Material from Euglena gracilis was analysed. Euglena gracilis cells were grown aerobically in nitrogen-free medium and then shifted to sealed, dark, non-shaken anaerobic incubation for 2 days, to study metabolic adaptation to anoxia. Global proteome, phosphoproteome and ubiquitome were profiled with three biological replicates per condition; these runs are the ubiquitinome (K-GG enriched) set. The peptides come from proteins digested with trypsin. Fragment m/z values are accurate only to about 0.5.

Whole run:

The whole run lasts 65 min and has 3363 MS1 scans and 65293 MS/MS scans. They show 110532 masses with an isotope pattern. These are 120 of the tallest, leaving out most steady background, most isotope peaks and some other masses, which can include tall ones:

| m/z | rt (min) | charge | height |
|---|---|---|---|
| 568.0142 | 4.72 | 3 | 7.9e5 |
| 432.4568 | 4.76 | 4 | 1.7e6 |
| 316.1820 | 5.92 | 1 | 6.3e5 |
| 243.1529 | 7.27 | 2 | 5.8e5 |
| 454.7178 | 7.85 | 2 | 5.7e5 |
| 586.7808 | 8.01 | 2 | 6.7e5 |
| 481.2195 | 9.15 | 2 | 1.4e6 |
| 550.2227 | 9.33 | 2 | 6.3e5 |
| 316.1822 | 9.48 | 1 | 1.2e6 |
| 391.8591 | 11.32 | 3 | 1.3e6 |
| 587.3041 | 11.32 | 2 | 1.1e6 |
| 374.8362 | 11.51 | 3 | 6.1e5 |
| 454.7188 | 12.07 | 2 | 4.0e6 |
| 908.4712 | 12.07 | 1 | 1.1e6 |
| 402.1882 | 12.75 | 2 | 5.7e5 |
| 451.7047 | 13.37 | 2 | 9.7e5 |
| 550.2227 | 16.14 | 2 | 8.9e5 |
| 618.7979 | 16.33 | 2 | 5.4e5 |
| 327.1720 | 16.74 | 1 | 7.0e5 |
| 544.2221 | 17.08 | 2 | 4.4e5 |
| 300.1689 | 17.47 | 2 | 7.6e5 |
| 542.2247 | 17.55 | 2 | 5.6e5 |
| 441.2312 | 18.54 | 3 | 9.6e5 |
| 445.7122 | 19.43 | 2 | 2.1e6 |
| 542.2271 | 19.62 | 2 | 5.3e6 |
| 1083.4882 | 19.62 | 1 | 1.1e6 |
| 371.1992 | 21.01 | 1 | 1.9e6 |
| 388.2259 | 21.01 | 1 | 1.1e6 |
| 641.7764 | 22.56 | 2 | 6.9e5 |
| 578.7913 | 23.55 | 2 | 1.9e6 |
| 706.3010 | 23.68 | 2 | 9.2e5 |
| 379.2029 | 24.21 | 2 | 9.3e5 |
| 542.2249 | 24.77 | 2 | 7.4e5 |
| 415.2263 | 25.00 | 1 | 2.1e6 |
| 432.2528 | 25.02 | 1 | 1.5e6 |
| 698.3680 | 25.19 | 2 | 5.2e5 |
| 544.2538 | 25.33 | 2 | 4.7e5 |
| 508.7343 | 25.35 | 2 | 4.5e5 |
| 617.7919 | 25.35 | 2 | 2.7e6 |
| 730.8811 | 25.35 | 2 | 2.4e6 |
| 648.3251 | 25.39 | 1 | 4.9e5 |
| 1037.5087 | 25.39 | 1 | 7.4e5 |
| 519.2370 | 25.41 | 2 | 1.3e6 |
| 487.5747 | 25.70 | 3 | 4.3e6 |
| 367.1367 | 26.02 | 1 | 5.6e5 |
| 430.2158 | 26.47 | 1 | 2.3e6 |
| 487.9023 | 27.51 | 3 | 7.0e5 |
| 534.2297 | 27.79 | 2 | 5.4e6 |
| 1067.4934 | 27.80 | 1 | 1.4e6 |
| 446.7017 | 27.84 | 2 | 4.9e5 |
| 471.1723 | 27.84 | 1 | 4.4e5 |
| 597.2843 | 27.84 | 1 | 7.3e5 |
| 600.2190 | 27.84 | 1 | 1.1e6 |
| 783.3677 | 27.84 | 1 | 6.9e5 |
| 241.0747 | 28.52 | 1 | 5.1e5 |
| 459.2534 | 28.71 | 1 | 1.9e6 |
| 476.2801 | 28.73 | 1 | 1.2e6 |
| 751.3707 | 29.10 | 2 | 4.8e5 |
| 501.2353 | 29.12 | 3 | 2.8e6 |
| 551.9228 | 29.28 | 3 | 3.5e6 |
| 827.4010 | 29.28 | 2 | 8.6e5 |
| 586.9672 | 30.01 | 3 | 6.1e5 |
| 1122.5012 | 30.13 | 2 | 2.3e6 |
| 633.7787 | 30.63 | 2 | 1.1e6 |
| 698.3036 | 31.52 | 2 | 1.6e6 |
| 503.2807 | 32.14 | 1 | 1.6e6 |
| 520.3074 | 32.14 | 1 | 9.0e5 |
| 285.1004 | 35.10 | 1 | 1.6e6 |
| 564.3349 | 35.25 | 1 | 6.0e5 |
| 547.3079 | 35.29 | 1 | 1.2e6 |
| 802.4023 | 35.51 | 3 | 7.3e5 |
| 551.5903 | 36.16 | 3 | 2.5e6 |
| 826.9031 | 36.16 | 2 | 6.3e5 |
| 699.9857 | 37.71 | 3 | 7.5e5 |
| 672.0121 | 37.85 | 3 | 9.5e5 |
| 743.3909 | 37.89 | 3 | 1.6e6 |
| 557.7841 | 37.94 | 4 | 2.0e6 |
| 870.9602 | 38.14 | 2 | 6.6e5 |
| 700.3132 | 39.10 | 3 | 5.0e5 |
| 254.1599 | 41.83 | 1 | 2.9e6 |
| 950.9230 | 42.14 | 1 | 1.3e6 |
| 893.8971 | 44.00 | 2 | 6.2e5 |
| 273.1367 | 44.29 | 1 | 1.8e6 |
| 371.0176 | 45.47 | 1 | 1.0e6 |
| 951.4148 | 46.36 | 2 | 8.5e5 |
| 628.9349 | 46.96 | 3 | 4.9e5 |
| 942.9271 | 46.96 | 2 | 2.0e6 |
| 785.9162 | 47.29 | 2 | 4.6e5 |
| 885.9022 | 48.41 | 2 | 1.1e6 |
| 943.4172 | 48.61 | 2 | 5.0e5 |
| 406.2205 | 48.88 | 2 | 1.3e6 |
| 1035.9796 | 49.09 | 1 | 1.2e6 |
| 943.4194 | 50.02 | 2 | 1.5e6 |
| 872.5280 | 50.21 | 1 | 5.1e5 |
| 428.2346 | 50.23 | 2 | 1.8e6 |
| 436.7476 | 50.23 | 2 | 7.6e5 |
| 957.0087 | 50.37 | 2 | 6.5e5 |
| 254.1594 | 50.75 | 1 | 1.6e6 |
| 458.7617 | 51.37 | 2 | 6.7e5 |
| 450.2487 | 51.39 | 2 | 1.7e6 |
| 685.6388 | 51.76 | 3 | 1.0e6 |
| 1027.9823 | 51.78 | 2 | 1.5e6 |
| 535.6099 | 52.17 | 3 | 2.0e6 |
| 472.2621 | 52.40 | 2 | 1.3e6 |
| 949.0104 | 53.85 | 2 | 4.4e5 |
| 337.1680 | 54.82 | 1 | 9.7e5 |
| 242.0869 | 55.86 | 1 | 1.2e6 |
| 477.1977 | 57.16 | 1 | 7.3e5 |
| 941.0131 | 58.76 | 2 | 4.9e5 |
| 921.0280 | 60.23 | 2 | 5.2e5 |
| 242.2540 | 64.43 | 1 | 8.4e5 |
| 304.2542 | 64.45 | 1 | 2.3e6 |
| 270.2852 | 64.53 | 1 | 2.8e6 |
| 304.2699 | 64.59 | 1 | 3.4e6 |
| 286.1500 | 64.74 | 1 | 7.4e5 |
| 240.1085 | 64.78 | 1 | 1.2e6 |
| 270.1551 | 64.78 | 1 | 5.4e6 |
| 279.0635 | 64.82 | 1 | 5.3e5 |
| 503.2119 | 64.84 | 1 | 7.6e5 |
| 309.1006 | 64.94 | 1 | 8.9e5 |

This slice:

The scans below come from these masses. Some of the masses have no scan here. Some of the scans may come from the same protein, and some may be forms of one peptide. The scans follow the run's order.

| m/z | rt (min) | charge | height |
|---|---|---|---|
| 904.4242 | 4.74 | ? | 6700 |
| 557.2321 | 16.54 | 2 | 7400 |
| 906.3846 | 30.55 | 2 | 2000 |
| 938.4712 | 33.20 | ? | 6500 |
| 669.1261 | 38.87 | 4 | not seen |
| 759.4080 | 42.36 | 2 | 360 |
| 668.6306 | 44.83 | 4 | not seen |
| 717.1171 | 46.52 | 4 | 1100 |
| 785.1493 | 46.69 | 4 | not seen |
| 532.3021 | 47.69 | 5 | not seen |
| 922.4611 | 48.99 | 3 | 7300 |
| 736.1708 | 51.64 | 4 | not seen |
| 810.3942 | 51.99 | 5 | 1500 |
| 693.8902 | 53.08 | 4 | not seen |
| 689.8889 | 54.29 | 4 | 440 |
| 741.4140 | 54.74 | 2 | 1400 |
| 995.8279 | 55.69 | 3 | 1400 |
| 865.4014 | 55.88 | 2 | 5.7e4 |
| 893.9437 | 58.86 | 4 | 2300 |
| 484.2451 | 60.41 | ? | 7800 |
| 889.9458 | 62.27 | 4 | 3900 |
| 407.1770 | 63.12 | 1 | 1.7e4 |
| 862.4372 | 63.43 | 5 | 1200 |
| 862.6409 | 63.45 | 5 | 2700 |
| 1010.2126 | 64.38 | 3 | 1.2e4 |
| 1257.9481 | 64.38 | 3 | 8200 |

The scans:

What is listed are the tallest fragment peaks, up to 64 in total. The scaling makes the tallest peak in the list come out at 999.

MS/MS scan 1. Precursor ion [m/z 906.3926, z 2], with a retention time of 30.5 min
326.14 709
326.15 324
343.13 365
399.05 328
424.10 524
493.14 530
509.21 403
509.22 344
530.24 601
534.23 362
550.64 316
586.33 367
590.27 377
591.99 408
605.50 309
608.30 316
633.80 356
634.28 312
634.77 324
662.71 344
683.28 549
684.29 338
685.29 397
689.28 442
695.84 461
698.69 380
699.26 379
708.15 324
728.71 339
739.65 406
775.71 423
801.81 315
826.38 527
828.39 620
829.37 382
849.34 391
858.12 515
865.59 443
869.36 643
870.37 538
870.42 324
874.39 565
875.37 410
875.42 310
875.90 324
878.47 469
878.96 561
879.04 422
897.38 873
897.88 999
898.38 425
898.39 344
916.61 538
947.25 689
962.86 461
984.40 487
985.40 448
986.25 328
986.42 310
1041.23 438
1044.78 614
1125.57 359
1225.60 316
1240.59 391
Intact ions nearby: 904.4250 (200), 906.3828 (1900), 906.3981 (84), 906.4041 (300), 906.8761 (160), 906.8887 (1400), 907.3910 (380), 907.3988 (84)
Fragment matches:
y4	509.21
y5 +V	608.30
y7 +GY	828.39
b3 +PLD	326.14
b6 +QND	683.28
b7 +W	869.36
b8 +D	984.40
p-H2O 2+	897.38
y7 13C	829.37
Putative peptide: PLDQNDWDGYVNM(+15.99)TK - high
Source protein: phosphopyruvate hydratase (eno02, Q9LEK7, Euglena gracilis)

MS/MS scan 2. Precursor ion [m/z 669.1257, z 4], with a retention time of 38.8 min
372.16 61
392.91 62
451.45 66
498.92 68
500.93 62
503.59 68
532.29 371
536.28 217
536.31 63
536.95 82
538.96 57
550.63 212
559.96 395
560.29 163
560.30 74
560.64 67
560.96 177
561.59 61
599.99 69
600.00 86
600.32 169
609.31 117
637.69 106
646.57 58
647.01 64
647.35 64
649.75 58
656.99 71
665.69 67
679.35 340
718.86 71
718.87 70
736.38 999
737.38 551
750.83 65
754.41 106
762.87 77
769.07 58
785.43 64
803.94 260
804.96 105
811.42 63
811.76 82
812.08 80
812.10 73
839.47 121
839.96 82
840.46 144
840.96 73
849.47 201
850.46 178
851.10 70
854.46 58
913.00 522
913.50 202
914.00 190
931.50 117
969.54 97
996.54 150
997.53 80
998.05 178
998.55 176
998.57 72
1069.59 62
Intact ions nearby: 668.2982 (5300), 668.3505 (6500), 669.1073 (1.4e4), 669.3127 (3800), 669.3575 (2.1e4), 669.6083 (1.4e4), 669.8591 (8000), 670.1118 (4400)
Fragment matches:
y6	532.29
y7 +F	679.35
y8 +G	736.38
y9 +L	849.47
y10 +F	996.54
y23 3+	811.76
b13 2+	754.41
b14 2+ +V	803.94
b15 2+ +A	839.47
b15 3+	559.96
b16 2+ +F	913.00
b16 3+	609.31
b17 2+ +L	969.54
b18 2+ +G	998.05
y18 2+ or b8-H2O	931.50
y8 13C	737.38
y10 13C	997.53
Putative peptide: LKEAEIKHARLAM(+15.99)VAFLGFATAAAK - high
Source protein: Chloroplast light-harvesting protein CP29 Lhcb4 (A4QPH7, Euglena gracilis)

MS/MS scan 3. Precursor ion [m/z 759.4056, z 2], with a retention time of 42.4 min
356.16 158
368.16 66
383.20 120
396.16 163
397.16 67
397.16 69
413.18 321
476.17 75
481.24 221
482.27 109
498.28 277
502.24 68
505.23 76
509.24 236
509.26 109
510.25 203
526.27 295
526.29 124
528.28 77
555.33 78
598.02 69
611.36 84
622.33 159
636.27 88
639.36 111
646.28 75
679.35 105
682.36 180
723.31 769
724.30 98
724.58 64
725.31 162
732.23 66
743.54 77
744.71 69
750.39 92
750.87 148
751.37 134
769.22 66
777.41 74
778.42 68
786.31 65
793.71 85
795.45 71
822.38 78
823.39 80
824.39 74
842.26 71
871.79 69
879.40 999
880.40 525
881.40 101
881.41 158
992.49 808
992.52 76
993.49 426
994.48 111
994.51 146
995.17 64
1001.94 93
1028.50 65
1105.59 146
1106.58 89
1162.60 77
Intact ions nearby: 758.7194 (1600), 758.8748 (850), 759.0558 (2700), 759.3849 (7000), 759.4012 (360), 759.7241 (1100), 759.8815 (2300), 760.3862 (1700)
Fragment matches:
y4	505.23
y5 +M	636.27
y6 +S	723.31
y7 +V	822.38
y8 +G	879.40
y9 +L	992.49
y10 +I	1105.59
y11 +G	1162.60
b4	356.16
b5 +G	413.18
b6 +I	526.27
b7 +L	639.36
b9 +GV	795.45
b5-NH3	396.16
b6-NH3	509.24
b7-NH3	622.33
b8-NH3	679.35
b9-H2O	777.41
a6	498.28
a7	611.36
p-H2O 2+	750.39
y6 13C	724.30
y8 13C	880.40
y10 13C	1106.58
Putative peptide: IGANGILGVSMAVC(+57.02)R - high
Source protein: phosphopyruvate hydratase (eno02, Q9LEK7, Euglena gracilis)

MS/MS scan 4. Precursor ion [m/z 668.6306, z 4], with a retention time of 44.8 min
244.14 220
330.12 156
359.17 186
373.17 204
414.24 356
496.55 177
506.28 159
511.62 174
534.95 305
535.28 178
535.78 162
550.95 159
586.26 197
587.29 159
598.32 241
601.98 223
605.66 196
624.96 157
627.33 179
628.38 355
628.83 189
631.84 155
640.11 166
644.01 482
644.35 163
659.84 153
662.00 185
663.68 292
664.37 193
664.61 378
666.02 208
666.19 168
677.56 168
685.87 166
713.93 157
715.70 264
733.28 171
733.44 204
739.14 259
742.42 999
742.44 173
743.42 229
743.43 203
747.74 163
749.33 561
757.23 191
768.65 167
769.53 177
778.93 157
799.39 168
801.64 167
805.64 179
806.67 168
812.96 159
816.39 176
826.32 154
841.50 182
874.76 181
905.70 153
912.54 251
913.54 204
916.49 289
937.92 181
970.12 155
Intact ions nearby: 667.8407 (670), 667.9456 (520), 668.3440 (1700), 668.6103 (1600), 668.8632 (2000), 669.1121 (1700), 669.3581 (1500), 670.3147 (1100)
Fragment matches:
y2 +PK	244.14
y4 +VA	414.24
y6 +TI	628.38
y7 +N	742.42
y8 +V	841.50
y9 +A	912.54
y16 2+	812.96
y18 2+ +GK	905.70
b6	586.26
b7 +Y	749.33
b19 3+	644.01
Putative peptide: DGDKAVYLGKGVLKSVEAVNTIVAPK - high
Source protein: phosphopyruvate hydratase (eno02, Q9LEK7, Euglena gracilis)

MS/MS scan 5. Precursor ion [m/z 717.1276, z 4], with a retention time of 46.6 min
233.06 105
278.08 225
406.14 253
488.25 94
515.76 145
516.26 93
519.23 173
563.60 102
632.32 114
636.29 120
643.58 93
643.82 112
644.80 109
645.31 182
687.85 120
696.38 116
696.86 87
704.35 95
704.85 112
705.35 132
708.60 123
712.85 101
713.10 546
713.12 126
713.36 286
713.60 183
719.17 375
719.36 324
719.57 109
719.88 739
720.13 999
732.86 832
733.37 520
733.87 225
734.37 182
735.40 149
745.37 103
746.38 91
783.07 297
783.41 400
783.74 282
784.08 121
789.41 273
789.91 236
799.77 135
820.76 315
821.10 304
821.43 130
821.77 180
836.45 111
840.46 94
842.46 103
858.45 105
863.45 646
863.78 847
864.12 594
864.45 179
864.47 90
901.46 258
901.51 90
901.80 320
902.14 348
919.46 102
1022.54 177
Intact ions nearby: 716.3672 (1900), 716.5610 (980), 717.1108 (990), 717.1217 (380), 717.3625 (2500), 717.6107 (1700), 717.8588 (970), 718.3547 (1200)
Fragment matches:
y7	836.45
y8 +W	1022.54
y12 2+	704.35
y13 2+ +G	732.86
y14 2+ +L	789.41
y20 3+	783.41
y21 3+ +L	820.76
y22 3+ +Q	863.78
b2 +YN	278.08
b3 +Q	406.14
b4 +L	519.23
b5 +I	632.32
b7 +RI	901.46
b8 2+ +E	515.76
b15 2+	858.45
p-H2O 4+	712.85
Putative peptide: YNQLIRIEEELGGEAKWTTAM(+15.99)LRK - high
Source protein: phosphopyruvate hydratase (eno02, Q9LEK7, Euglena gracilis)

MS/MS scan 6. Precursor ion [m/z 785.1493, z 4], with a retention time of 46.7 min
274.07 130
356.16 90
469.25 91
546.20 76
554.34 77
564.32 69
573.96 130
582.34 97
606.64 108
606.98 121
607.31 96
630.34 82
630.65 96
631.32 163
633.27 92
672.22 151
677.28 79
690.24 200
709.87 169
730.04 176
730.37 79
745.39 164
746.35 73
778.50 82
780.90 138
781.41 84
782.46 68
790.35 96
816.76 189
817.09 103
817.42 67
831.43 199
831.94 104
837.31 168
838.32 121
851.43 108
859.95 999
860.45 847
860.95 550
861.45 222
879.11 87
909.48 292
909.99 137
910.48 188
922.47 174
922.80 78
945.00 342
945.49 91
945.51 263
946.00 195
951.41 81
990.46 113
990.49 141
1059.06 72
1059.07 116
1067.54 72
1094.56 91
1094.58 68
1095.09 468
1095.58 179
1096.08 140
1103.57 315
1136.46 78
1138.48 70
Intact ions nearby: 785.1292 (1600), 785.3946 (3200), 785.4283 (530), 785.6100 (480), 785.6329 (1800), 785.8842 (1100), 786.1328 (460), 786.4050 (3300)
Fragment matches:
y14 2+	745.39
y16 2+ +TA	831.43
y17 2+ +G	859.95
y17 3+	573.96
y18 2+ +V	909.48
y18 3+	606.98
y19 2+ +A	945.00
y19 3+	630.65
y21 2+ +DL	1059.07
y22 2+ +A	1094.56
y26 3+	879.11
b3 +SGE	274.07
b7	690.24
b8 +F	837.31
b11 +IAD	1136.46
y7-NH3	817.42
y10-NH3	1103.57
b7-H2O	672.22
b15-H2O 2+ or y22 3+	730.04
Putative peptide: SGETEDAFIADLAVGTAAGQIKTGSLSRTDR - fairly high
Source protein: phosphopyruvate hydratase (eno02, Q9LEK7, Euglena gracilis)

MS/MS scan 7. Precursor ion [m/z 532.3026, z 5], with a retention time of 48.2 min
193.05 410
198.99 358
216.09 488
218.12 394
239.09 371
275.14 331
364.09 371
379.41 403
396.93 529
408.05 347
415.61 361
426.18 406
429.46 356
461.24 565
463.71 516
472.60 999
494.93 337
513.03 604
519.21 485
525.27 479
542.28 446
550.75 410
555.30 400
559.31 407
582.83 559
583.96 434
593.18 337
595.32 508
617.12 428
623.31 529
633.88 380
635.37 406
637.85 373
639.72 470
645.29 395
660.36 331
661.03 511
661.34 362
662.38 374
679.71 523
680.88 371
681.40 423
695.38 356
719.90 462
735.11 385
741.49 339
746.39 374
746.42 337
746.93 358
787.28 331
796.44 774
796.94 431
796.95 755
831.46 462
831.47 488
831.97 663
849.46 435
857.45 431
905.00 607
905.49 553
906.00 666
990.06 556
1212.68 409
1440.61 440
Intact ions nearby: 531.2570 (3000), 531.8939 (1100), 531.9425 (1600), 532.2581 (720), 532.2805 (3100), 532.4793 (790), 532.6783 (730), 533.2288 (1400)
Relative to scan 2, this peptide measures about 16.00 Da lighter. Shared peaks include that scan's y9. Shifted by that mass, divided by the ion's charge: that scan's b13 2+ to 746.39, b14 2+ to 796.44, b15 2+ to 831.47, b16 2+ to 905.00, b18 2+ to 990.06.
Fragment matches:
y2 +AK	218.12
y5 +TAA	461.24
y9	849.46
y15 2+	741.49
b12 2+	681.40
b13 2+ +M	746.39
b14 2+ +V	796.44
b15 2+ +A	831.47
b16 2+ +F	905.00
b18 2+ +LG	990.06
Putative peptide: LKEAEIKHARLAMVAFLGFATAAAK - fairly high
Source protein: Chloroplast light-harvesting protein CP29 Lhcb4 (A4QPH7, Euglena gracilis)

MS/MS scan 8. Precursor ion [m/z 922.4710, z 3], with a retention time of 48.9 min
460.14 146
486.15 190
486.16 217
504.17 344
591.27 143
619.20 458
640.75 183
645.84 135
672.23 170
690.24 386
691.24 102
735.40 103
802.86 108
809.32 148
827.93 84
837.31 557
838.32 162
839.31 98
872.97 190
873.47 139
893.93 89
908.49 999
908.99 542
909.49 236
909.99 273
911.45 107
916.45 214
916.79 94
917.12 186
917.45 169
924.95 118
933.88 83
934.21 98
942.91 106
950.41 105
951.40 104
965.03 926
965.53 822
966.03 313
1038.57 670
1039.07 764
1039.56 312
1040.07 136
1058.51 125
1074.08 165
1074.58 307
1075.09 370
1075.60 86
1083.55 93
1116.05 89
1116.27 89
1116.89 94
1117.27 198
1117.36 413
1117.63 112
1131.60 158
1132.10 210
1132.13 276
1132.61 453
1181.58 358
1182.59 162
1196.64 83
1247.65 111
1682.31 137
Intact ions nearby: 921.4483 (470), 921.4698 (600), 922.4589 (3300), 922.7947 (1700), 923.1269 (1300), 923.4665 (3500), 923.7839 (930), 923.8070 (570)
Against scan 6, the neutral mass is about 372.18 Da lighter. Shared peaks include that scan's b7 and b8. Moved by the same mass, divided by the ion's charge: that scan's y21 2+ to 872.97 (y18 2+ here), y22 2+ to 908.49 (y19 2+ here).
Fragment matches:
y11	1117.63
y18 2+	872.97
y19 2+ +A	908.49
y20 2+ +I	965.03
y21 2+ +F	1039.07
y22 2+ +A	1074.58
y23 2+ +D	1132.10
b5	504.17
b6 +D	619.20
b7 +A	690.24
b8 +F	837.31
b9 +I	950.41
b5-H2O	486.16
b7-H2O	672.23
a8	809.32
p-H2O 3+	916.45
b7 13C	691.24
b8 13C	838.32
Putative peptide: SGETEDAFIADLAVGTAAGQIKTGSLSR - fairly high
Source protein: phosphopyruvate hydratase (eno02, Q9LEK7, Euglena gracilis)

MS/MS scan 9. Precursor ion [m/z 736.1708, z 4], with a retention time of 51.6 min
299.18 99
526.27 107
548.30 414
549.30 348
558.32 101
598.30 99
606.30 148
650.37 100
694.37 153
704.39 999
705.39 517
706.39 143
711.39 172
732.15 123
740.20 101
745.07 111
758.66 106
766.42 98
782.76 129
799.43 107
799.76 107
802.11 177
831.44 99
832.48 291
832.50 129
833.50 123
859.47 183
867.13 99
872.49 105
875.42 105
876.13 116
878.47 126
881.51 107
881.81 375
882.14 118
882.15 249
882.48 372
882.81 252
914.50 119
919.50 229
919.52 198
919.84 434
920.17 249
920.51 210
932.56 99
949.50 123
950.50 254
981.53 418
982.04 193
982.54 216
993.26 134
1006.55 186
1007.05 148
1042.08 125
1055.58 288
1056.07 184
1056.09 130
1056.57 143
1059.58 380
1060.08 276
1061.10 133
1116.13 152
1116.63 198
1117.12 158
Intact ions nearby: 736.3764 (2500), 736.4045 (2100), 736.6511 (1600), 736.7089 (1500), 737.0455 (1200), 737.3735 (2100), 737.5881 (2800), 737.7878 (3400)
Fragment matches:
y4	548.30
y6 +GV	704.39
y7 +K	832.48
y16 2+	872.49
y18 2+ +SM	981.53
y20 2+ +GV	1059.58
y21 2+ +L	1116.13
y26 3+	881.81
y27 3+ +I	919.84
b3 +GKI	299.18
b7	598.30
b8 +I	711.39
b10 +LG	881.51
b18 2+	878.47
b20 2+ +AA	949.50
b22 2+ +LV	1055.58
b8-NH3	694.37
y6 13C	705.39
Putative peptide: GKIGANGILGVSMAVC(+57.02)RAAALVKGVPLYR - high
Source protein: phosphopyruvate hydratase (eno02, Q9LEK7, Euglena gracilis)

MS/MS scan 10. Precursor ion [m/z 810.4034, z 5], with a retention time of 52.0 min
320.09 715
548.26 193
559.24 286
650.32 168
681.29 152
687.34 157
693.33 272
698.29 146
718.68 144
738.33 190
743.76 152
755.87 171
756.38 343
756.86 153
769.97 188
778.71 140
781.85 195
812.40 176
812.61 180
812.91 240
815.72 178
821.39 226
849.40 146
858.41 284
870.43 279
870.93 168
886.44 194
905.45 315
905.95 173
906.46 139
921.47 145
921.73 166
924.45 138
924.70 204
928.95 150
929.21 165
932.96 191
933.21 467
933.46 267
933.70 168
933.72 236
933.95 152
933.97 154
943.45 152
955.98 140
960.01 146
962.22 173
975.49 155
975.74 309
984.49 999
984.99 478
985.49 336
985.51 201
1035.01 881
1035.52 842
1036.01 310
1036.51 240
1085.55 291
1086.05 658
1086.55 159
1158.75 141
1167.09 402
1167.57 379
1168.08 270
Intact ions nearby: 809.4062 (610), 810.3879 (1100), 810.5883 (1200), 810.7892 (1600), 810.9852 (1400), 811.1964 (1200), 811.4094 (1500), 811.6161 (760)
Fragment matches:
y14 2+	812.61
y16 2+ +AD	905.45
y18 2+ +GT	984.49
y19 2+ +T	1035.01
y20 2+ +T	1086.05
y21 2+ +Y	1167.09
b3 +GFD	320.09
b12 2+	681.29
b15 2+ +LLQ	858.41
y7-H2O or y22 3+	821.39
Putative peptide: GFDPWGFAKPEELLQYTTGTADITLSKNKDEEYVGK - fairly high
Source protein: Chloroplast light-harvesting protein CP29 Lhcb4 (A4QPH7, Euglena gracilis)

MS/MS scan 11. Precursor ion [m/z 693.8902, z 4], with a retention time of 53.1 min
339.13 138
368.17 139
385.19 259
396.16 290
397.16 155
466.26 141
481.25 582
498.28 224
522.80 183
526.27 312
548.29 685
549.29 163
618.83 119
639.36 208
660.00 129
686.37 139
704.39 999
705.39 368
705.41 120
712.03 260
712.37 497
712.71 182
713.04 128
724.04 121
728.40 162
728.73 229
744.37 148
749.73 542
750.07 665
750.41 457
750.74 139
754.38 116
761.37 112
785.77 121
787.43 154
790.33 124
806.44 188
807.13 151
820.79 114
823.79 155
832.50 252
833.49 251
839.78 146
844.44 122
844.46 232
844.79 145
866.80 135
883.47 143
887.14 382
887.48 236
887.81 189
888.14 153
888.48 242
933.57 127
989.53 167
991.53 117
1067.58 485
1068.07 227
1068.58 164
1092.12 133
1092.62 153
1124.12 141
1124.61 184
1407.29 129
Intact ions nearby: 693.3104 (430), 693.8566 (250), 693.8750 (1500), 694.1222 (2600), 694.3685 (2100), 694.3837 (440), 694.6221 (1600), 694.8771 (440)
Relative to scan 9, this peptide measures about 169.12 Da lighter. Shared peaks include scan 9's y4, y6 and y7.
Fragment matches:
y4	548.29
y6 +GV	704.39
y7 +K	832.50
y9 2+ +LV	522.80
y18 2+	989.53
y20 2+ +GV	1067.58
y20 3+	712.37
y21 2+ +L	1124.61
y21 3+	750.07
y24 3+ +NGI	844.79
y26 3+ +GA	887.14
b6	526.27
b7 +L	639.36
y6-H2O	686.37
b4-NH3	339.13
b5-NH3	396.16
a5	385.19
a6	498.28
y14 2+ or y22 3+	787.43
y4 13C	549.29
y6 13C	705.39
Putative peptide: IGANGILGVSM(+15.99)AVC(+57.02)RAAALVKGVPLYR - high
Source protein: phosphopyruvate hydratase (eno02, Q9LEK7, Euglena gracilis)

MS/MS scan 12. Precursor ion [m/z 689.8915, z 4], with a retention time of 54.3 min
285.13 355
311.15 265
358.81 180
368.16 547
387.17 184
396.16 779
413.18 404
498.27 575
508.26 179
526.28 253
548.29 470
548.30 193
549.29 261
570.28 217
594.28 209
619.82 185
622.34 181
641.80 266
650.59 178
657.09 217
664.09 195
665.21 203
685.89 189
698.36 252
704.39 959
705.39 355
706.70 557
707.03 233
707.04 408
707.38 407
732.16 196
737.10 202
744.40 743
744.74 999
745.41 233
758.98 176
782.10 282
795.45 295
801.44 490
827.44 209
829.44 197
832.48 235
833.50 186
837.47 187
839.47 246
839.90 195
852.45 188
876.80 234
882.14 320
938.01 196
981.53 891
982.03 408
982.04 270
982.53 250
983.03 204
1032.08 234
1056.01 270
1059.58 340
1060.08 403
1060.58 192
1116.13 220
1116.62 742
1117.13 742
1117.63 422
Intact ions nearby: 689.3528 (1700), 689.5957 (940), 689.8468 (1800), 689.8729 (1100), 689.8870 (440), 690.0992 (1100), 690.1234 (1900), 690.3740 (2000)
Compared with scan 11, this peptide measures about 15.99 Da lighter. Recurring here: scan 11's b6, y4, y6 and y7. Shifted by that mass, divided by the ion's charge: that scan's y18 2+ to 981.53, y20 2+ to 1060.08, y20 3+ to 707.04, y21 2+ to 1116.62, y21 3+ to 744.74.
Fragment matches:
y4	548.29
y6 +GV	704.39
y7 +K	832.48
y13 2+	707.38
y15 2+ +VC(+57.02)	837.47
y17 2+ +MA	938.01
y18 2+ +S	981.53
y20 2+ +GV	1060.08
y20 3+	707.04
y21 2+ +L	1116.62
y21 3+	744.74
y23 3+ +GI	801.44
y26 3+ +GAN	882.14
b5	413.18
b6 +I	526.28
b9 +LGV	795.45
b22 2+	1056.01
b5-NH3	396.16
b6-H2O	508.26
b7-NH3	622.34
y6 13C	705.39
Putative peptide: IGANGILGVSMAVC(+57.02)RAAALVKGVPLYR - high
Source protein: phosphopyruvate hydratase (eno02, Q9LEK7, Euglena gracilis)

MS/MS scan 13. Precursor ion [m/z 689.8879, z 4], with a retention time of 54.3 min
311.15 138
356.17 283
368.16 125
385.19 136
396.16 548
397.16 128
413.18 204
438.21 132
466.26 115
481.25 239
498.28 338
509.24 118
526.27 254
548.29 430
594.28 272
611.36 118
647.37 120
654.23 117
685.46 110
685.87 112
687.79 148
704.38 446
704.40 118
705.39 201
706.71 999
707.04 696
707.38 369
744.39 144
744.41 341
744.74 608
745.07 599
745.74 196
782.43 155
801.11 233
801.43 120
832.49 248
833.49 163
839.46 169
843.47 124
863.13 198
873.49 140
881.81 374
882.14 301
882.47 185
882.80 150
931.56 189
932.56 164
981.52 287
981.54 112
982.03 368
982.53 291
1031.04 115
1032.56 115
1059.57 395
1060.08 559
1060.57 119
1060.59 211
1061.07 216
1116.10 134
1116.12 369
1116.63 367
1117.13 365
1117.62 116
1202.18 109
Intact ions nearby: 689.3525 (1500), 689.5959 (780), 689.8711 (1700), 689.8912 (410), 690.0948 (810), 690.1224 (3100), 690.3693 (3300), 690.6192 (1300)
Same precursor as scan 12 and at about the same time. Recurring here: that scan's y7, y13 2+, y18 2+, y20 2+, y20 3+, y21 2+, y21 3+ and y26 3+.
Fragment matches:
y4	548.29
y5 +V	647.37
y6 +G	704.38
y7 +K	832.49
y8 +V	931.56
y13 2+	707.38
y18 2+	982.03
y19 2+ +V	1031.04
y20 2+ +G	1060.08
y20 3+	707.04
y21 2+ +L	1116.12
y21 3+	744.74
y22 3+ +I	782.43
y24 3+ +NG	839.46
y25 3+ +A	863.13
y26 3+ +G	881.81
b4	356.17
b5 +G	413.18
b6 +I	526.27
b10	882.47
b5-NH3	396.16
b6-NH3	509.24
a5	385.19
a7	611.36
b5-NH3 13C	397.16
y7 13C	833.49
Putative peptide: IGANGILGVSMAVC(+57.02)RAAALVKGVPLYR - high
Source protein: phosphopyruvate hydratase (eno02, Q9LEK7, Euglena gracilis)

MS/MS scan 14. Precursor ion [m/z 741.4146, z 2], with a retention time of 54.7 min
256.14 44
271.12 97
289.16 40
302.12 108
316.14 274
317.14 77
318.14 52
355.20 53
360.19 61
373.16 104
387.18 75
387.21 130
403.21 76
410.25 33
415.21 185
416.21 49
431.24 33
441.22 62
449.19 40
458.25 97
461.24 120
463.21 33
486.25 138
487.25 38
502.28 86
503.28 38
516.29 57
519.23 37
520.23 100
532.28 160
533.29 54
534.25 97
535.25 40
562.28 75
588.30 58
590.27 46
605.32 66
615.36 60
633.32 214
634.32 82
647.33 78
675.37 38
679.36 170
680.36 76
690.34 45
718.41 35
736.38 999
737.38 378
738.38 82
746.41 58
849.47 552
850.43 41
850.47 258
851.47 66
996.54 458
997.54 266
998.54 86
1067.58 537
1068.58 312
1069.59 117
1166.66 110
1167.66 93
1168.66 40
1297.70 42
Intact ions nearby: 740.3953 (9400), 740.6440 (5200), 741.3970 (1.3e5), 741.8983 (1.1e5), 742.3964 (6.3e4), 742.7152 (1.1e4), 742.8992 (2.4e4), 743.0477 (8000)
Relative to scan 2, the neutral mass is about 1191.66 Da lighter. The peaks in common include that scan's y6, y7, y8, y9 and y10.
Fragment matches:
y3 +AAK	289.16
y4 +A	360.19
y5 +T	461.24
y6 +A	532.28
y7 +F	679.36
y8 +G	736.38
y9 +L	849.47
y10 +F	996.54
y11 +A	1067.58
y11 2+	534.25
y12 +V	1166.66
y13 +M	1297.70
b3 +LAM	316.14
b4 +V	415.21
b5 +A	486.25
b6 +F	633.32
b7 +L	746.41
y3-H2O	271.12
b6-H2O	615.36
a4	387.21
a5	458.25
a6	605.32
b4 13C	416.21
b5 13C	487.25
y6 13C	533.29
b6 13C	634.32
y7 13C	680.36
y8 13C	737.38
y9 13C	850.43
y10 13C	997.54
y11 13C	1068.58
y12 13C	1167.66
Putative peptide: LAMVAFLGFATAAAK - high
Source protein: Chloroplast light-harvesting protein CP29 Lhcb4 (A4QPH7, Euglena gracilis)

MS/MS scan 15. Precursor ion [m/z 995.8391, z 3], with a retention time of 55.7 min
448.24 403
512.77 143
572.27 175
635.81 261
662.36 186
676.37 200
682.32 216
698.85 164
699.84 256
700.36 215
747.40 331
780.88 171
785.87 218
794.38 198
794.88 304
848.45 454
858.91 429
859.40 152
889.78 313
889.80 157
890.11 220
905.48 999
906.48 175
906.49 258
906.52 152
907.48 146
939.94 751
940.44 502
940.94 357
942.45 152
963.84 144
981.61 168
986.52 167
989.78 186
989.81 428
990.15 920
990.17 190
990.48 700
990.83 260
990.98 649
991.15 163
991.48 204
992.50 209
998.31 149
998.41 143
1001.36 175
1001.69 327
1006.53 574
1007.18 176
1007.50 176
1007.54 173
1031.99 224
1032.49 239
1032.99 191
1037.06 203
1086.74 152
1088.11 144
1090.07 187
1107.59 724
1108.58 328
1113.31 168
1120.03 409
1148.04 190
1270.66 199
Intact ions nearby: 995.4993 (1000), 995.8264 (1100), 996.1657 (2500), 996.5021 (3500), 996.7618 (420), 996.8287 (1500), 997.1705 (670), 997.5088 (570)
Fragment matches:
y4	448.24
y6 +DI	676.37
y7 +A	747.40
y8 +T	848.45
y9 +G	905.48
y10 +T	1006.53
y11 +T	1107.59
y12 +Y	1270.66
y12 2+	635.81
y13 2+ +Q	699.84
y17 2+	942.45
y20 2+ +AKP	1090.07
y24 3+	889.78
b14 2+	794.88
b15 2+ +Q	858.91
b16 2+ +Y	939.94
b20 2+	1120.03
b18-H2O 2+	1031.99
b17-H2O 2+ or y18-H2O 2+	981.61
y18 2+ or b17 2+	990.48
y9 13C	906.48
y11 13C	1108.58
Putative peptide: GFDPWGFAKPEELLQYTTGTADITLSK - fairly high
Source protein: Chloroplast light-harvesting protein CP29 Lhcb4 (A4QPH7, Euglena gracilis)

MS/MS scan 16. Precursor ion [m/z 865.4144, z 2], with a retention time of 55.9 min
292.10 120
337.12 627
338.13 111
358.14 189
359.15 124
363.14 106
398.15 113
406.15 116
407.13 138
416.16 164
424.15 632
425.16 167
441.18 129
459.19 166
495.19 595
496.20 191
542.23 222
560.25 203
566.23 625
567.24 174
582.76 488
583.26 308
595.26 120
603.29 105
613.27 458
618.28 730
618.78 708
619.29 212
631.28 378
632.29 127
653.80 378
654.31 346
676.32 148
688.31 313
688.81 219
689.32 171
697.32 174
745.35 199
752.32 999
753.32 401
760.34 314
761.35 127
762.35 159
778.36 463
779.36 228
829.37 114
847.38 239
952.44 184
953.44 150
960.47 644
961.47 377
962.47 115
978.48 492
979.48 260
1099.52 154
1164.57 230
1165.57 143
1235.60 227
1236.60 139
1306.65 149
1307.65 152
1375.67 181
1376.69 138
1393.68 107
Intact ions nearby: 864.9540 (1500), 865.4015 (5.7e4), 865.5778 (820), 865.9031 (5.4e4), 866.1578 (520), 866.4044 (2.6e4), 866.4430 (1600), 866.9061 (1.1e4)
Fragment matches:
y3 +FGN	337.12
y4 +S	424.15
y5 +A	495.19
y6 +A	566.23
y7 +W	752.32
y9 +SI	952.44
y10 +F	1099.52
b5	358.14
b6 +T	459.19
b7 +T	560.25
b8 +A	631.28
b9 +F	778.36
b11 +SI	978.48
b12 +W	1164.57
b13 +A	1235.60
b14 +A	1306.65
b15 +S	1393.68
y4-H2O	406.15
y4-NH3	407.13
b6-H2O	441.18
b7-H2O	542.23
b8-H2O	613.27
b9-H2O	760.34
b11-H2O	960.47
b15-H2O	1375.67
a8	603.29
b10-H2O or y8-H2O	847.38
y4 13C	425.16
y5 13C	496.20
y6 13C	567.24
b8 13C	632.29
y7 13C	753.32
b9-H2O 13C	761.35
b9 13C	779.36
b11-H2O 13C	961.47
b11 13C	979.48
b12 13C	1165.57
b13 13C	1236.60
b14 13C	1307.65
b15-H2O 13C	1376.69
Putative peptide: TGAGATTAFSIWAASFGN - high
Source protein: Chloroplast light-harvesting protein CP29 Lhcb4 (A4QPH7, Euglena gracilis)

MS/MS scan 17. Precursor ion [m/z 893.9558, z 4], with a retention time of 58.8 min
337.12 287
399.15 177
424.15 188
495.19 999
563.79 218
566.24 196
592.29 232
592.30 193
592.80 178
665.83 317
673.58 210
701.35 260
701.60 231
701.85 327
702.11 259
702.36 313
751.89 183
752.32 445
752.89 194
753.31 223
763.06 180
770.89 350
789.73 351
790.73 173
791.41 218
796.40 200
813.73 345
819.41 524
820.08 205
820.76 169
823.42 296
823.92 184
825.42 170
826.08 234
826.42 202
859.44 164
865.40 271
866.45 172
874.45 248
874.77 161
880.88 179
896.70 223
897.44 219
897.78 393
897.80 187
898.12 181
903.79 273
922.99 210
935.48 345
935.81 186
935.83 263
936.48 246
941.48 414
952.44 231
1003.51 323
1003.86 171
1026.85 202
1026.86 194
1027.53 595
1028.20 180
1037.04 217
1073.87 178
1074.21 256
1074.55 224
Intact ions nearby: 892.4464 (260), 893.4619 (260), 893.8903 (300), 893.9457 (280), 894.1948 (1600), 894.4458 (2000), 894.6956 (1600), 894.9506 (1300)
Against scan 16, the neutral mass is about 1842.98 Da heavier. Recurring here: scan 16's y3, y4, y5, y6, y7 and y9.
Fragment matches:
y3 +FGN	337.12
y4 +S	424.15
y5 +A	495.19
y6 +A	566.24
y7 +W	752.32
y8 +I	865.40
y9 +S	952.44
b10 2+	563.79
b11 2+ +G	592.29
b12 2+ +F	665.83
b13 2+ +A	701.85
b14 2+ +T	751.89
b21 2+	1037.04
b29 3+	941.48
b30 3+ +W	1003.51
Putative peptide: HARLAM(+15.99)VAFLGFATAAAKTGAGATTAFSIWAASFGN - fairly high
Source protein: Chloroplast light-harvesting protein CP29 Lhcb4 (A4QPH7, Euglena gracilis)

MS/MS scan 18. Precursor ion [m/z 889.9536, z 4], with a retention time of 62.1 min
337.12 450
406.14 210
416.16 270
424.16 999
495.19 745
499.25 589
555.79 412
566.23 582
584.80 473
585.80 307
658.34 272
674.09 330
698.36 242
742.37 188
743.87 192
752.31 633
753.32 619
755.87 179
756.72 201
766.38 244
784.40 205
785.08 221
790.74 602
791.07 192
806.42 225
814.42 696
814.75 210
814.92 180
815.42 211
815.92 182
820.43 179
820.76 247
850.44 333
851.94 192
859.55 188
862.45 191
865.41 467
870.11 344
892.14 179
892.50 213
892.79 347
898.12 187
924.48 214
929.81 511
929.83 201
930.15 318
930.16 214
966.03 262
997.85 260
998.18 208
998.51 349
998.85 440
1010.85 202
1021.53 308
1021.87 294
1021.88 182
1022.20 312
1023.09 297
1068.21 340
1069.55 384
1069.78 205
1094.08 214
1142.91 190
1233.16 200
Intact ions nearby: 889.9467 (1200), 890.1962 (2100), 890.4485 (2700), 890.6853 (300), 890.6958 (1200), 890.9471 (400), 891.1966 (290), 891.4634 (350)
Compared with scan 17, this peptide measures about 16.01 Da lighter. The peaks in common include that scan's y3, y4, y5, y6, y7 and y8. Shifted by that mass, divided by the ion's charge: that scan's b10 2+ to 555.79, b14 2+ to 743.87, b30 3+ to 998.18.
Fragment matches:
y3 +FGN	337.12
y4 +S	424.16
y5 +A	495.19
y6 +A	566.23
y7 +W	752.31
y8 +I	865.41
y19 2+	929.81
b8	850.44
b9 2+ +F	499.25
b10 2+ +L	555.79
b11 2+ +G	584.80
b12 2+ +F	658.34
b14 2+ +AT	743.87
b16 2+ +AA	814.92
b26 3+	820.43
b30 3+	998.18
b31 3+ +A	1021.53
y4-H2O	406.14
Putative peptide: HARLAMVAFLGFATAAAKTGAGATTAFSIWAASFGN - fairly high
Source protein: Chloroplast light-harvesting protein CP29 Lhcb4 (A4QPH7, Euglena gracilis)

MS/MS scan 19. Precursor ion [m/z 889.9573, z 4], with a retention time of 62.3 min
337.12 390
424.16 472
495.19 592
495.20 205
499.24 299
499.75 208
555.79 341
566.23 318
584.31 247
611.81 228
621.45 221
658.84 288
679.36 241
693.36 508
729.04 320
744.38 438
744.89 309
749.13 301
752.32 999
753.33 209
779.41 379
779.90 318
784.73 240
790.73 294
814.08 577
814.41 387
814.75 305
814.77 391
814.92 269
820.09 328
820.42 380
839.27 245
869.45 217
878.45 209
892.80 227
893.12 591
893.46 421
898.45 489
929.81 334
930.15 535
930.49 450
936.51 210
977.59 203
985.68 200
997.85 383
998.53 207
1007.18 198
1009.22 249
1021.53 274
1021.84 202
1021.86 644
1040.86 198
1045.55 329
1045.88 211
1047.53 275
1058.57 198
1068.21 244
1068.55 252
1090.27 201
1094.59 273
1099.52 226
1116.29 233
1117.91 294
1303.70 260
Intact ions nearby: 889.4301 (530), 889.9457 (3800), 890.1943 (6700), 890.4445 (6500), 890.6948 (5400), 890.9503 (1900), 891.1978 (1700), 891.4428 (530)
Same precursor as scan 18 and at about the same time. Shared peaks include scan 18's b30 3+, b31 3+, y3, y4, y5, y6, y7 and y19 2+.
Fragment matches:
y3 +FGN	337.12
y4 +S	424.16
y5 +A	495.19
y6 +A	566.23
y7 +W	752.32
y10 +FSI	1099.52
y19 2+	929.81
b7	779.41
b9 2+ +AF	499.24
b10 2+ +L	555.79
b11 2+ +G	584.31
b13 2+ +FA	693.36
b14 2+ +T	744.38
b15 2+ +A	779.90
b23 3+	729.04
b26 3+ +TTA	820.42
b27 3+ +F	869.45
b28 3+ +S	898.45
b30 3+ +IW	997.85
b31 3+ +A	1021.86
b32 3+ +A	1045.55
y7 13C	753.33
Putative peptide: HARLAMVAFLGFATAAAKTGAGATTAFSIWAASFGN - fairly high
Source protein: Chloroplast light-harvesting protein CP29 Lhcb4 (A4QPH7, Euglena gracilis)

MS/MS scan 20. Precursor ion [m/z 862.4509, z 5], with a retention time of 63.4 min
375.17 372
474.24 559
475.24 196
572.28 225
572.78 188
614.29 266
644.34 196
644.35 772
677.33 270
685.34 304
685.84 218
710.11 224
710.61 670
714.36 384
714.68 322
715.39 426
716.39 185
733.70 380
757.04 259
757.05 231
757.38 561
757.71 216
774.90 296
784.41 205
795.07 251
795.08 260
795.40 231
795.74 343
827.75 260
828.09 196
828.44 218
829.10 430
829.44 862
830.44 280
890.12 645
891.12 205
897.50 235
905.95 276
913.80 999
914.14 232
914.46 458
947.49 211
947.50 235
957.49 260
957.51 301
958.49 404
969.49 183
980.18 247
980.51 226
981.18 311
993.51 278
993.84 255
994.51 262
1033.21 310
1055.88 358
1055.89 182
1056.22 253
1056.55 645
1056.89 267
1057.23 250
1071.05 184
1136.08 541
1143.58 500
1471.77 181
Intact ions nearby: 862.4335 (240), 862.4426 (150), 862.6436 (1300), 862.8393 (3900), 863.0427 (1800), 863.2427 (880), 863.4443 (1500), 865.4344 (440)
Fragment matches:
y3 +EAR	375.17
y4 +V	474.24
y6 +GL	644.35
y7 +A	715.39
y8 +N	829.44
y9 +Q	957.51
y10 +W	1143.58
y10 2+	572.28
y13 2+ +GVA	685.84
y14 +T	1471.77
y21 2+	1056.55
b7	914.46
b17 2+	1071.05
b19 3+ +GA	757.38
b20 3+ +L	795.08
b21 3+ +V	828.09
b23 3+ +GE	890.12
b24 3+ +A	913.80
b26 3+ +VT	980.18
b6-NH3	784.41
b7-NH3	897.50
y4 13C	475.24
y7 13C	716.39
y8 13C	830.44
Putative peptide: LREC(+57.02)ELIHGRWAM(+15.99)LFVLGALVGEAVTGVAWQNAGLVEAR - fairly high
Source protein: Chloroplast light-harvesting protein CP29 Lhcb4 (A4QPH7, Euglena gracilis)

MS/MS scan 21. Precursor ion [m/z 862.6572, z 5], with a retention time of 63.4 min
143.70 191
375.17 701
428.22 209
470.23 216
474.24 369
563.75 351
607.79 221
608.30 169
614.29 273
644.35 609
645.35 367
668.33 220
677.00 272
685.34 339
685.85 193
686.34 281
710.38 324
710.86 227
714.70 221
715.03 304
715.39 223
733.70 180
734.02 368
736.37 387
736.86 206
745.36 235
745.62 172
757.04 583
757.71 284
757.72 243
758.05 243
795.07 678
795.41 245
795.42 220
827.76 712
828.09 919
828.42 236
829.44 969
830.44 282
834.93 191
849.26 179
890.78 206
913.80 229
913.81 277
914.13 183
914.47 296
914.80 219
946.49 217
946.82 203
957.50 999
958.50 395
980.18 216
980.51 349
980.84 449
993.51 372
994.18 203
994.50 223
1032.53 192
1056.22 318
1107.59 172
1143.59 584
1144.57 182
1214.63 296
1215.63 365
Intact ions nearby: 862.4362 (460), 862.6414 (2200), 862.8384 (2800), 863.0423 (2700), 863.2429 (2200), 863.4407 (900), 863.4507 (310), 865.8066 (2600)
Fragment matches:
y3 +EAR	375.17
y4 +V	474.24
y6 +GL	644.35
y7 +A	715.39
y8 +N	829.44
y9 +Q	957.50
y10 +W	1143.59
y11 +A	1214.63
y11 2+	607.79
y13 2+ +GV	685.85
y14 2+ +T	736.37
y21 2+	1056.22
b7	914.47
b13 2+	834.93
b19 3+	757.04
b20 3+ +L	795.07
b21 3+ +V	828.09
b24 3+ +GEA	913.81
b25 3+ +V	946.49
b26 3+ +T	980.51
b28 3+ +GV	1032.53
y8 13C	830.44
y9 13C	958.50
y10 13C	1144.57
Putative peptide: LREC(+57.02)ELIHGRWAM(+15.99)LFVLGALVGEAVTGVAWQNAGLVEAR isolated at M+1 - fairly high
Source protein: Chloroplast light-harvesting protein CP29 Lhcb4 (A4QPH7, Euglena gracilis)

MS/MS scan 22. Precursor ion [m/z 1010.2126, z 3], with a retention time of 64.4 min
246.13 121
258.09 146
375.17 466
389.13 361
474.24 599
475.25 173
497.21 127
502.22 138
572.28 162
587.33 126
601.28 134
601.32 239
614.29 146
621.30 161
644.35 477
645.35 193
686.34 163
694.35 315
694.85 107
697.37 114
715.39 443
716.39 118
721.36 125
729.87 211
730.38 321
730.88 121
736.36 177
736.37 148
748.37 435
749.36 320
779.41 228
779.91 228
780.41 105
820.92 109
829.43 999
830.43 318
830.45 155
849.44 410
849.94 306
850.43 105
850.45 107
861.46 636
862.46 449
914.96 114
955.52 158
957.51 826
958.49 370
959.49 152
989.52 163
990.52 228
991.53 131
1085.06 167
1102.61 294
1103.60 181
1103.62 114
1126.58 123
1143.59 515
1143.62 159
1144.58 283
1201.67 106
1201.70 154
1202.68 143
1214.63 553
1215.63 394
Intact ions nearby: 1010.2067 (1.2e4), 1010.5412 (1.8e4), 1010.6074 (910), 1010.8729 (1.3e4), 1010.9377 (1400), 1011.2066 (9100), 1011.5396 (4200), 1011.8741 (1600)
Against scan 20, the neutral mass is about 1279.60 Da lighter. Recurring here: that scan's y3, y4, y6, y7, y8, y9, y10 and y10 2+.
Fragment matches:
y2 +AR	246.13
y3 +E	375.17
y4 +V	474.24
y5 +L	587.33
y6 +G	644.35
y7 +A	715.39
y8 +N	829.43
y9 +Q	957.51
y10 +W	1143.59
y10 2+	572.28
y11 +A	1214.63
y14 2+ +TGV	736.36
y18 2+	914.96
y22 2+	1085.06
b2 +WA	258.09
b3 +M	389.13
b4 +L	502.22
b6 +FV	748.37
b7 +L	861.46
b9 +GA	989.52
b10 +L	1102.61
b11 +V	1201.70
b14 2+ +GEA	729.87
b15 2+ +V	779.41
y7-H2O	697.37
y10-NH3	1126.58
b17-H2O 2+	849.44
a5	621.30
y4 13C	475.25
y6 13C	645.35
y7 13C	716.39
y8 13C	830.43
b7 13C	862.46
y9 13C	958.49
b10 13C	1103.60
b11 13C	1202.68
y11 13C	1215.63
Putative peptide: WAMLFVLGALVGEAVTGVAWQNAGLVEAR - high
Source protein: Chloroplast light-harvesting protein CP29 Lhcb4 (A4QPH7, Euglena gracilis)

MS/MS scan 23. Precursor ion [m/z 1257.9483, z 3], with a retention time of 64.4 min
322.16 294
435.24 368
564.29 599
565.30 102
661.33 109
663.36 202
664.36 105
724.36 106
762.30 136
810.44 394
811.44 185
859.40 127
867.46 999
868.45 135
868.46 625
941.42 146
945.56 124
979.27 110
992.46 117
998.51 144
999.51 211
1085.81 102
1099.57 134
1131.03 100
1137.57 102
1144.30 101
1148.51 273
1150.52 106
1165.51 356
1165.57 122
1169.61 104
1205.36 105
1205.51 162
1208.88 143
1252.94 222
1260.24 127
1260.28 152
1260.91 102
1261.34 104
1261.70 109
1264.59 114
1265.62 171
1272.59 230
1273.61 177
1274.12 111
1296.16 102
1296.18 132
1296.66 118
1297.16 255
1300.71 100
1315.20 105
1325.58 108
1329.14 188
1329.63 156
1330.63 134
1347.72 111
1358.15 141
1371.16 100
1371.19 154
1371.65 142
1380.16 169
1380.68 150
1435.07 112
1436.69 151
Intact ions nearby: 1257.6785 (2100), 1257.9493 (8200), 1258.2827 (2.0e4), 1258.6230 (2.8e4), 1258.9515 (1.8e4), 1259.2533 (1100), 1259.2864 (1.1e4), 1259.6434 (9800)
Fragment matches:
y2 +FR	322.16
y3 +I	435.24
y4 +E	564.29
y5 +V	663.36
y6 +F	810.44
y7 +G	867.46
b10	1165.51
b17 2+	941.42
b18 2+ +T	992.46
b22 2+	1272.59
b23 2+ +L	1329.14
y4 13C	565.30
y5 13C	664.36
y6 13C	811.44
y7 13C	868.45
Putative peptide: EGYTYFGFSLPFSGSQITWFEVLTM(+15.99)GFVEIFR - low; alternatively EGYTYFGFSLPFSGSQITW(+15.99)FEVLTMGFVEIFR - very low; alternatively EGYTYFGFSLP(+15.99)FSGSQITWFEVLTMGFVEIFR - very low
Source protein: Chloroplast light-harvesting protein CP29 Lhcb4 (A4QPH7, Euglena gracilis)

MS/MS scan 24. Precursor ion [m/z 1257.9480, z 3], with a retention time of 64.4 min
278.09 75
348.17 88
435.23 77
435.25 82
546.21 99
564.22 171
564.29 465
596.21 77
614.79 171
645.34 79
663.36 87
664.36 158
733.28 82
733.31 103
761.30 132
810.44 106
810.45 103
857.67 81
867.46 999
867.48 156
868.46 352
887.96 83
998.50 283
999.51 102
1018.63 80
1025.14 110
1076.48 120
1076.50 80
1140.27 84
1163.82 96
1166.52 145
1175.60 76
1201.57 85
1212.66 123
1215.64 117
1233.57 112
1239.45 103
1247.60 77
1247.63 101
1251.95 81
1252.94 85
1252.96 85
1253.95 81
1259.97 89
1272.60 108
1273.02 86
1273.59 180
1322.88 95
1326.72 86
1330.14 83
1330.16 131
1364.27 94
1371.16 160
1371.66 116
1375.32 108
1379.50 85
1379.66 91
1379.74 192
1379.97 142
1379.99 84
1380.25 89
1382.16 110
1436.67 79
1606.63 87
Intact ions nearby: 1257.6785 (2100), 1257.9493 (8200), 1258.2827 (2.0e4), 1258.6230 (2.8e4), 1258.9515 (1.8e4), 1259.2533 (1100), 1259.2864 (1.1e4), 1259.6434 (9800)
Fragment matches:
y3 +IFR	435.25
y4 +E	564.29
y5 +V	663.36
y6 +F	810.44
y7 +G	867.46
y10 2+ +LTM(+15.99)	614.79
y11 2+ +V	664.36
b6	761.30
b22 2+	1272.60
b24 2+ +LT	1379.74
y4-H2O	546.21
y5-H2O	645.34
y21-NH3 2+	1247.60
b5-H2O	596.21
a6	733.31
p-H2O 3+	1251.95
Putative peptide: EGYTYFGFSLPFSGSQITWFEVLTM(+15.99)GFVEIFR - low; alternatively EGYTYFGFSLP(+15.99)FSGSQITWFEVLTMGFVEIFR - very low; alternatively EGYTYFGFSLPFSGSQITW(+15.99)FEVLTMGFVEIFR - very low
Source protein: Chloroplast light-harvesting protein CP29 Lhcb4 (A4QPH7, Euglena gracilis)

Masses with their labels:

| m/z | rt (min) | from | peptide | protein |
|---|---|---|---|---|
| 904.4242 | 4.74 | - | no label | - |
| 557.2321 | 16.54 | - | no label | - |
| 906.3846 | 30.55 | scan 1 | PLDQNDWDGYVNM(+15.99)TK | eno02 |
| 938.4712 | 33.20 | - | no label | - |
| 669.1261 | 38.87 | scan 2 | LKEAEIKHARLAM(+15.99)VAFLGFATAAAK | Chloroplast light-harvesting protein CP29 Lhcb4 (A4QPH7) |
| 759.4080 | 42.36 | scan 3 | IGANGILGVSMAVC(+57.02)R | eno02 |
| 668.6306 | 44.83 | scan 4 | DGDKAVYLGKGVLKSVEAVNTIVAPK | eno02 |
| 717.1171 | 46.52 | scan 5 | YNQLIRIEEELGGEAKWTTAM(+15.99)LRK | eno02 |
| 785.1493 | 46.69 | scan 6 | SGETEDAFIADLAVGTAAGQIKTGSLSRTDR | eno02 |
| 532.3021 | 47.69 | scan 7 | LKEAEIKHARLAMVAFLGFATAAAK | Chloroplast light-harvesting protein CP29 Lhcb4 (A4QPH7) |
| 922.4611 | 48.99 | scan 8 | SGETEDAFIADLAVGTAAGQIKTGSLSR | eno02 |
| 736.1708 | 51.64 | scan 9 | GKIGANGILGVSMAVC(+57.02)RAAALVKGVPLYR | eno02 |
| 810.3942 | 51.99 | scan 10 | GFDPWGFAKPEELLQYTTGTADITLSKNKDEEYVGK | Chloroplast light-harvesting protein CP29 Lhcb4 (A4QPH7) |
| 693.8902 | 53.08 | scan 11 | IGANGILGVSM(+15.99)AVC(+57.02)RAAALVKGVPLYR | eno02 |
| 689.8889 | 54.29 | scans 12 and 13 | IGANGILGVSMAVC(+57.02)RAAALVKGVPLYR | eno02 |
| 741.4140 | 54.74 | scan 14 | LAMVAFLGFATAAAK | Chloroplast light-harvesting protein CP29 Lhcb4 (A4QPH7) |
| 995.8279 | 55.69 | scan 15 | GFDPWGFAKPEELLQYTTGTADITLSK | Chloroplast light-harvesting protein CP29 Lhcb4 (A4QPH7) |
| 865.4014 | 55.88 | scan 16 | TGAGATTAFSIWAASFGN | Chloroplast light-harvesting protein CP29 Lhcb4 (A4QPH7) |
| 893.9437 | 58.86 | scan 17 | HARLAM(+15.99)VAFLGFATAAAKTGAGATTAFSIWAASFGN | Chloroplast light-harvesting protein CP29 Lhcb4 (A4QPH7) |
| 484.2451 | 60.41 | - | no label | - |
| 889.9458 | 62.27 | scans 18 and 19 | HARLAMVAFLGFATAAAKTGAGATTAFSIWAASFGN | Chloroplast light-harvesting protein CP29 Lhcb4 (A4QPH7) |
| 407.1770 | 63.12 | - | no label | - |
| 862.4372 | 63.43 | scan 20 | LREC(+57.02)ELIHGRWAM(+15.99)LFVLGALVGEAVTGVAWQNAGLVEAR | Chloroplast light-harvesting protein CP29 Lhcb4 (A4QPH7) |
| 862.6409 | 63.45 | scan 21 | LREC(+57.02)ELIHGRWAM(+15.99)LFVLGALVGEAVTGVAWQNAGLVEAR isolated at M+1 | Chloroplast light-harvesting protein CP29 Lhcb4 (A4QPH7) |
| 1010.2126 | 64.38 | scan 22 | WAMLFVLGALVGEAVTGVAWQNAGLVEAR | Chloroplast light-harvesting protein CP29 Lhcb4 (A4QPH7) |
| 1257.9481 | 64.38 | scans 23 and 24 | EGYTYFGFSLPFSGSQITWFEVLTM(+15.99)GFVEIFR (site uncertain) | Chloroplast light-harvesting protein CP29 Lhcb4 (A4QPH7) |

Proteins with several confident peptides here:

- Scans 1, 3, 4, 5, 6, 8, 9, 11, 12 and 13: 8 peptides of phosphopyruvate hydratase (eno02, Q9LEK7, Euglena gracilis). These scans cover residues 53-78, 104-132, 294-308, 374-404 and 408-431 of its 431 residues.
- Scans 2, 7, 10, 14, 15, 16, 17, 18, 19, 20, 21, 22, 23 and 24: 9 peptides of Chloroplast light-harvesting protein CP29 Lhcb4 (A4QPH7, Euglena gracilis). These scans cover residues 59-94, 119-189 and 221-263 of its 263 residues.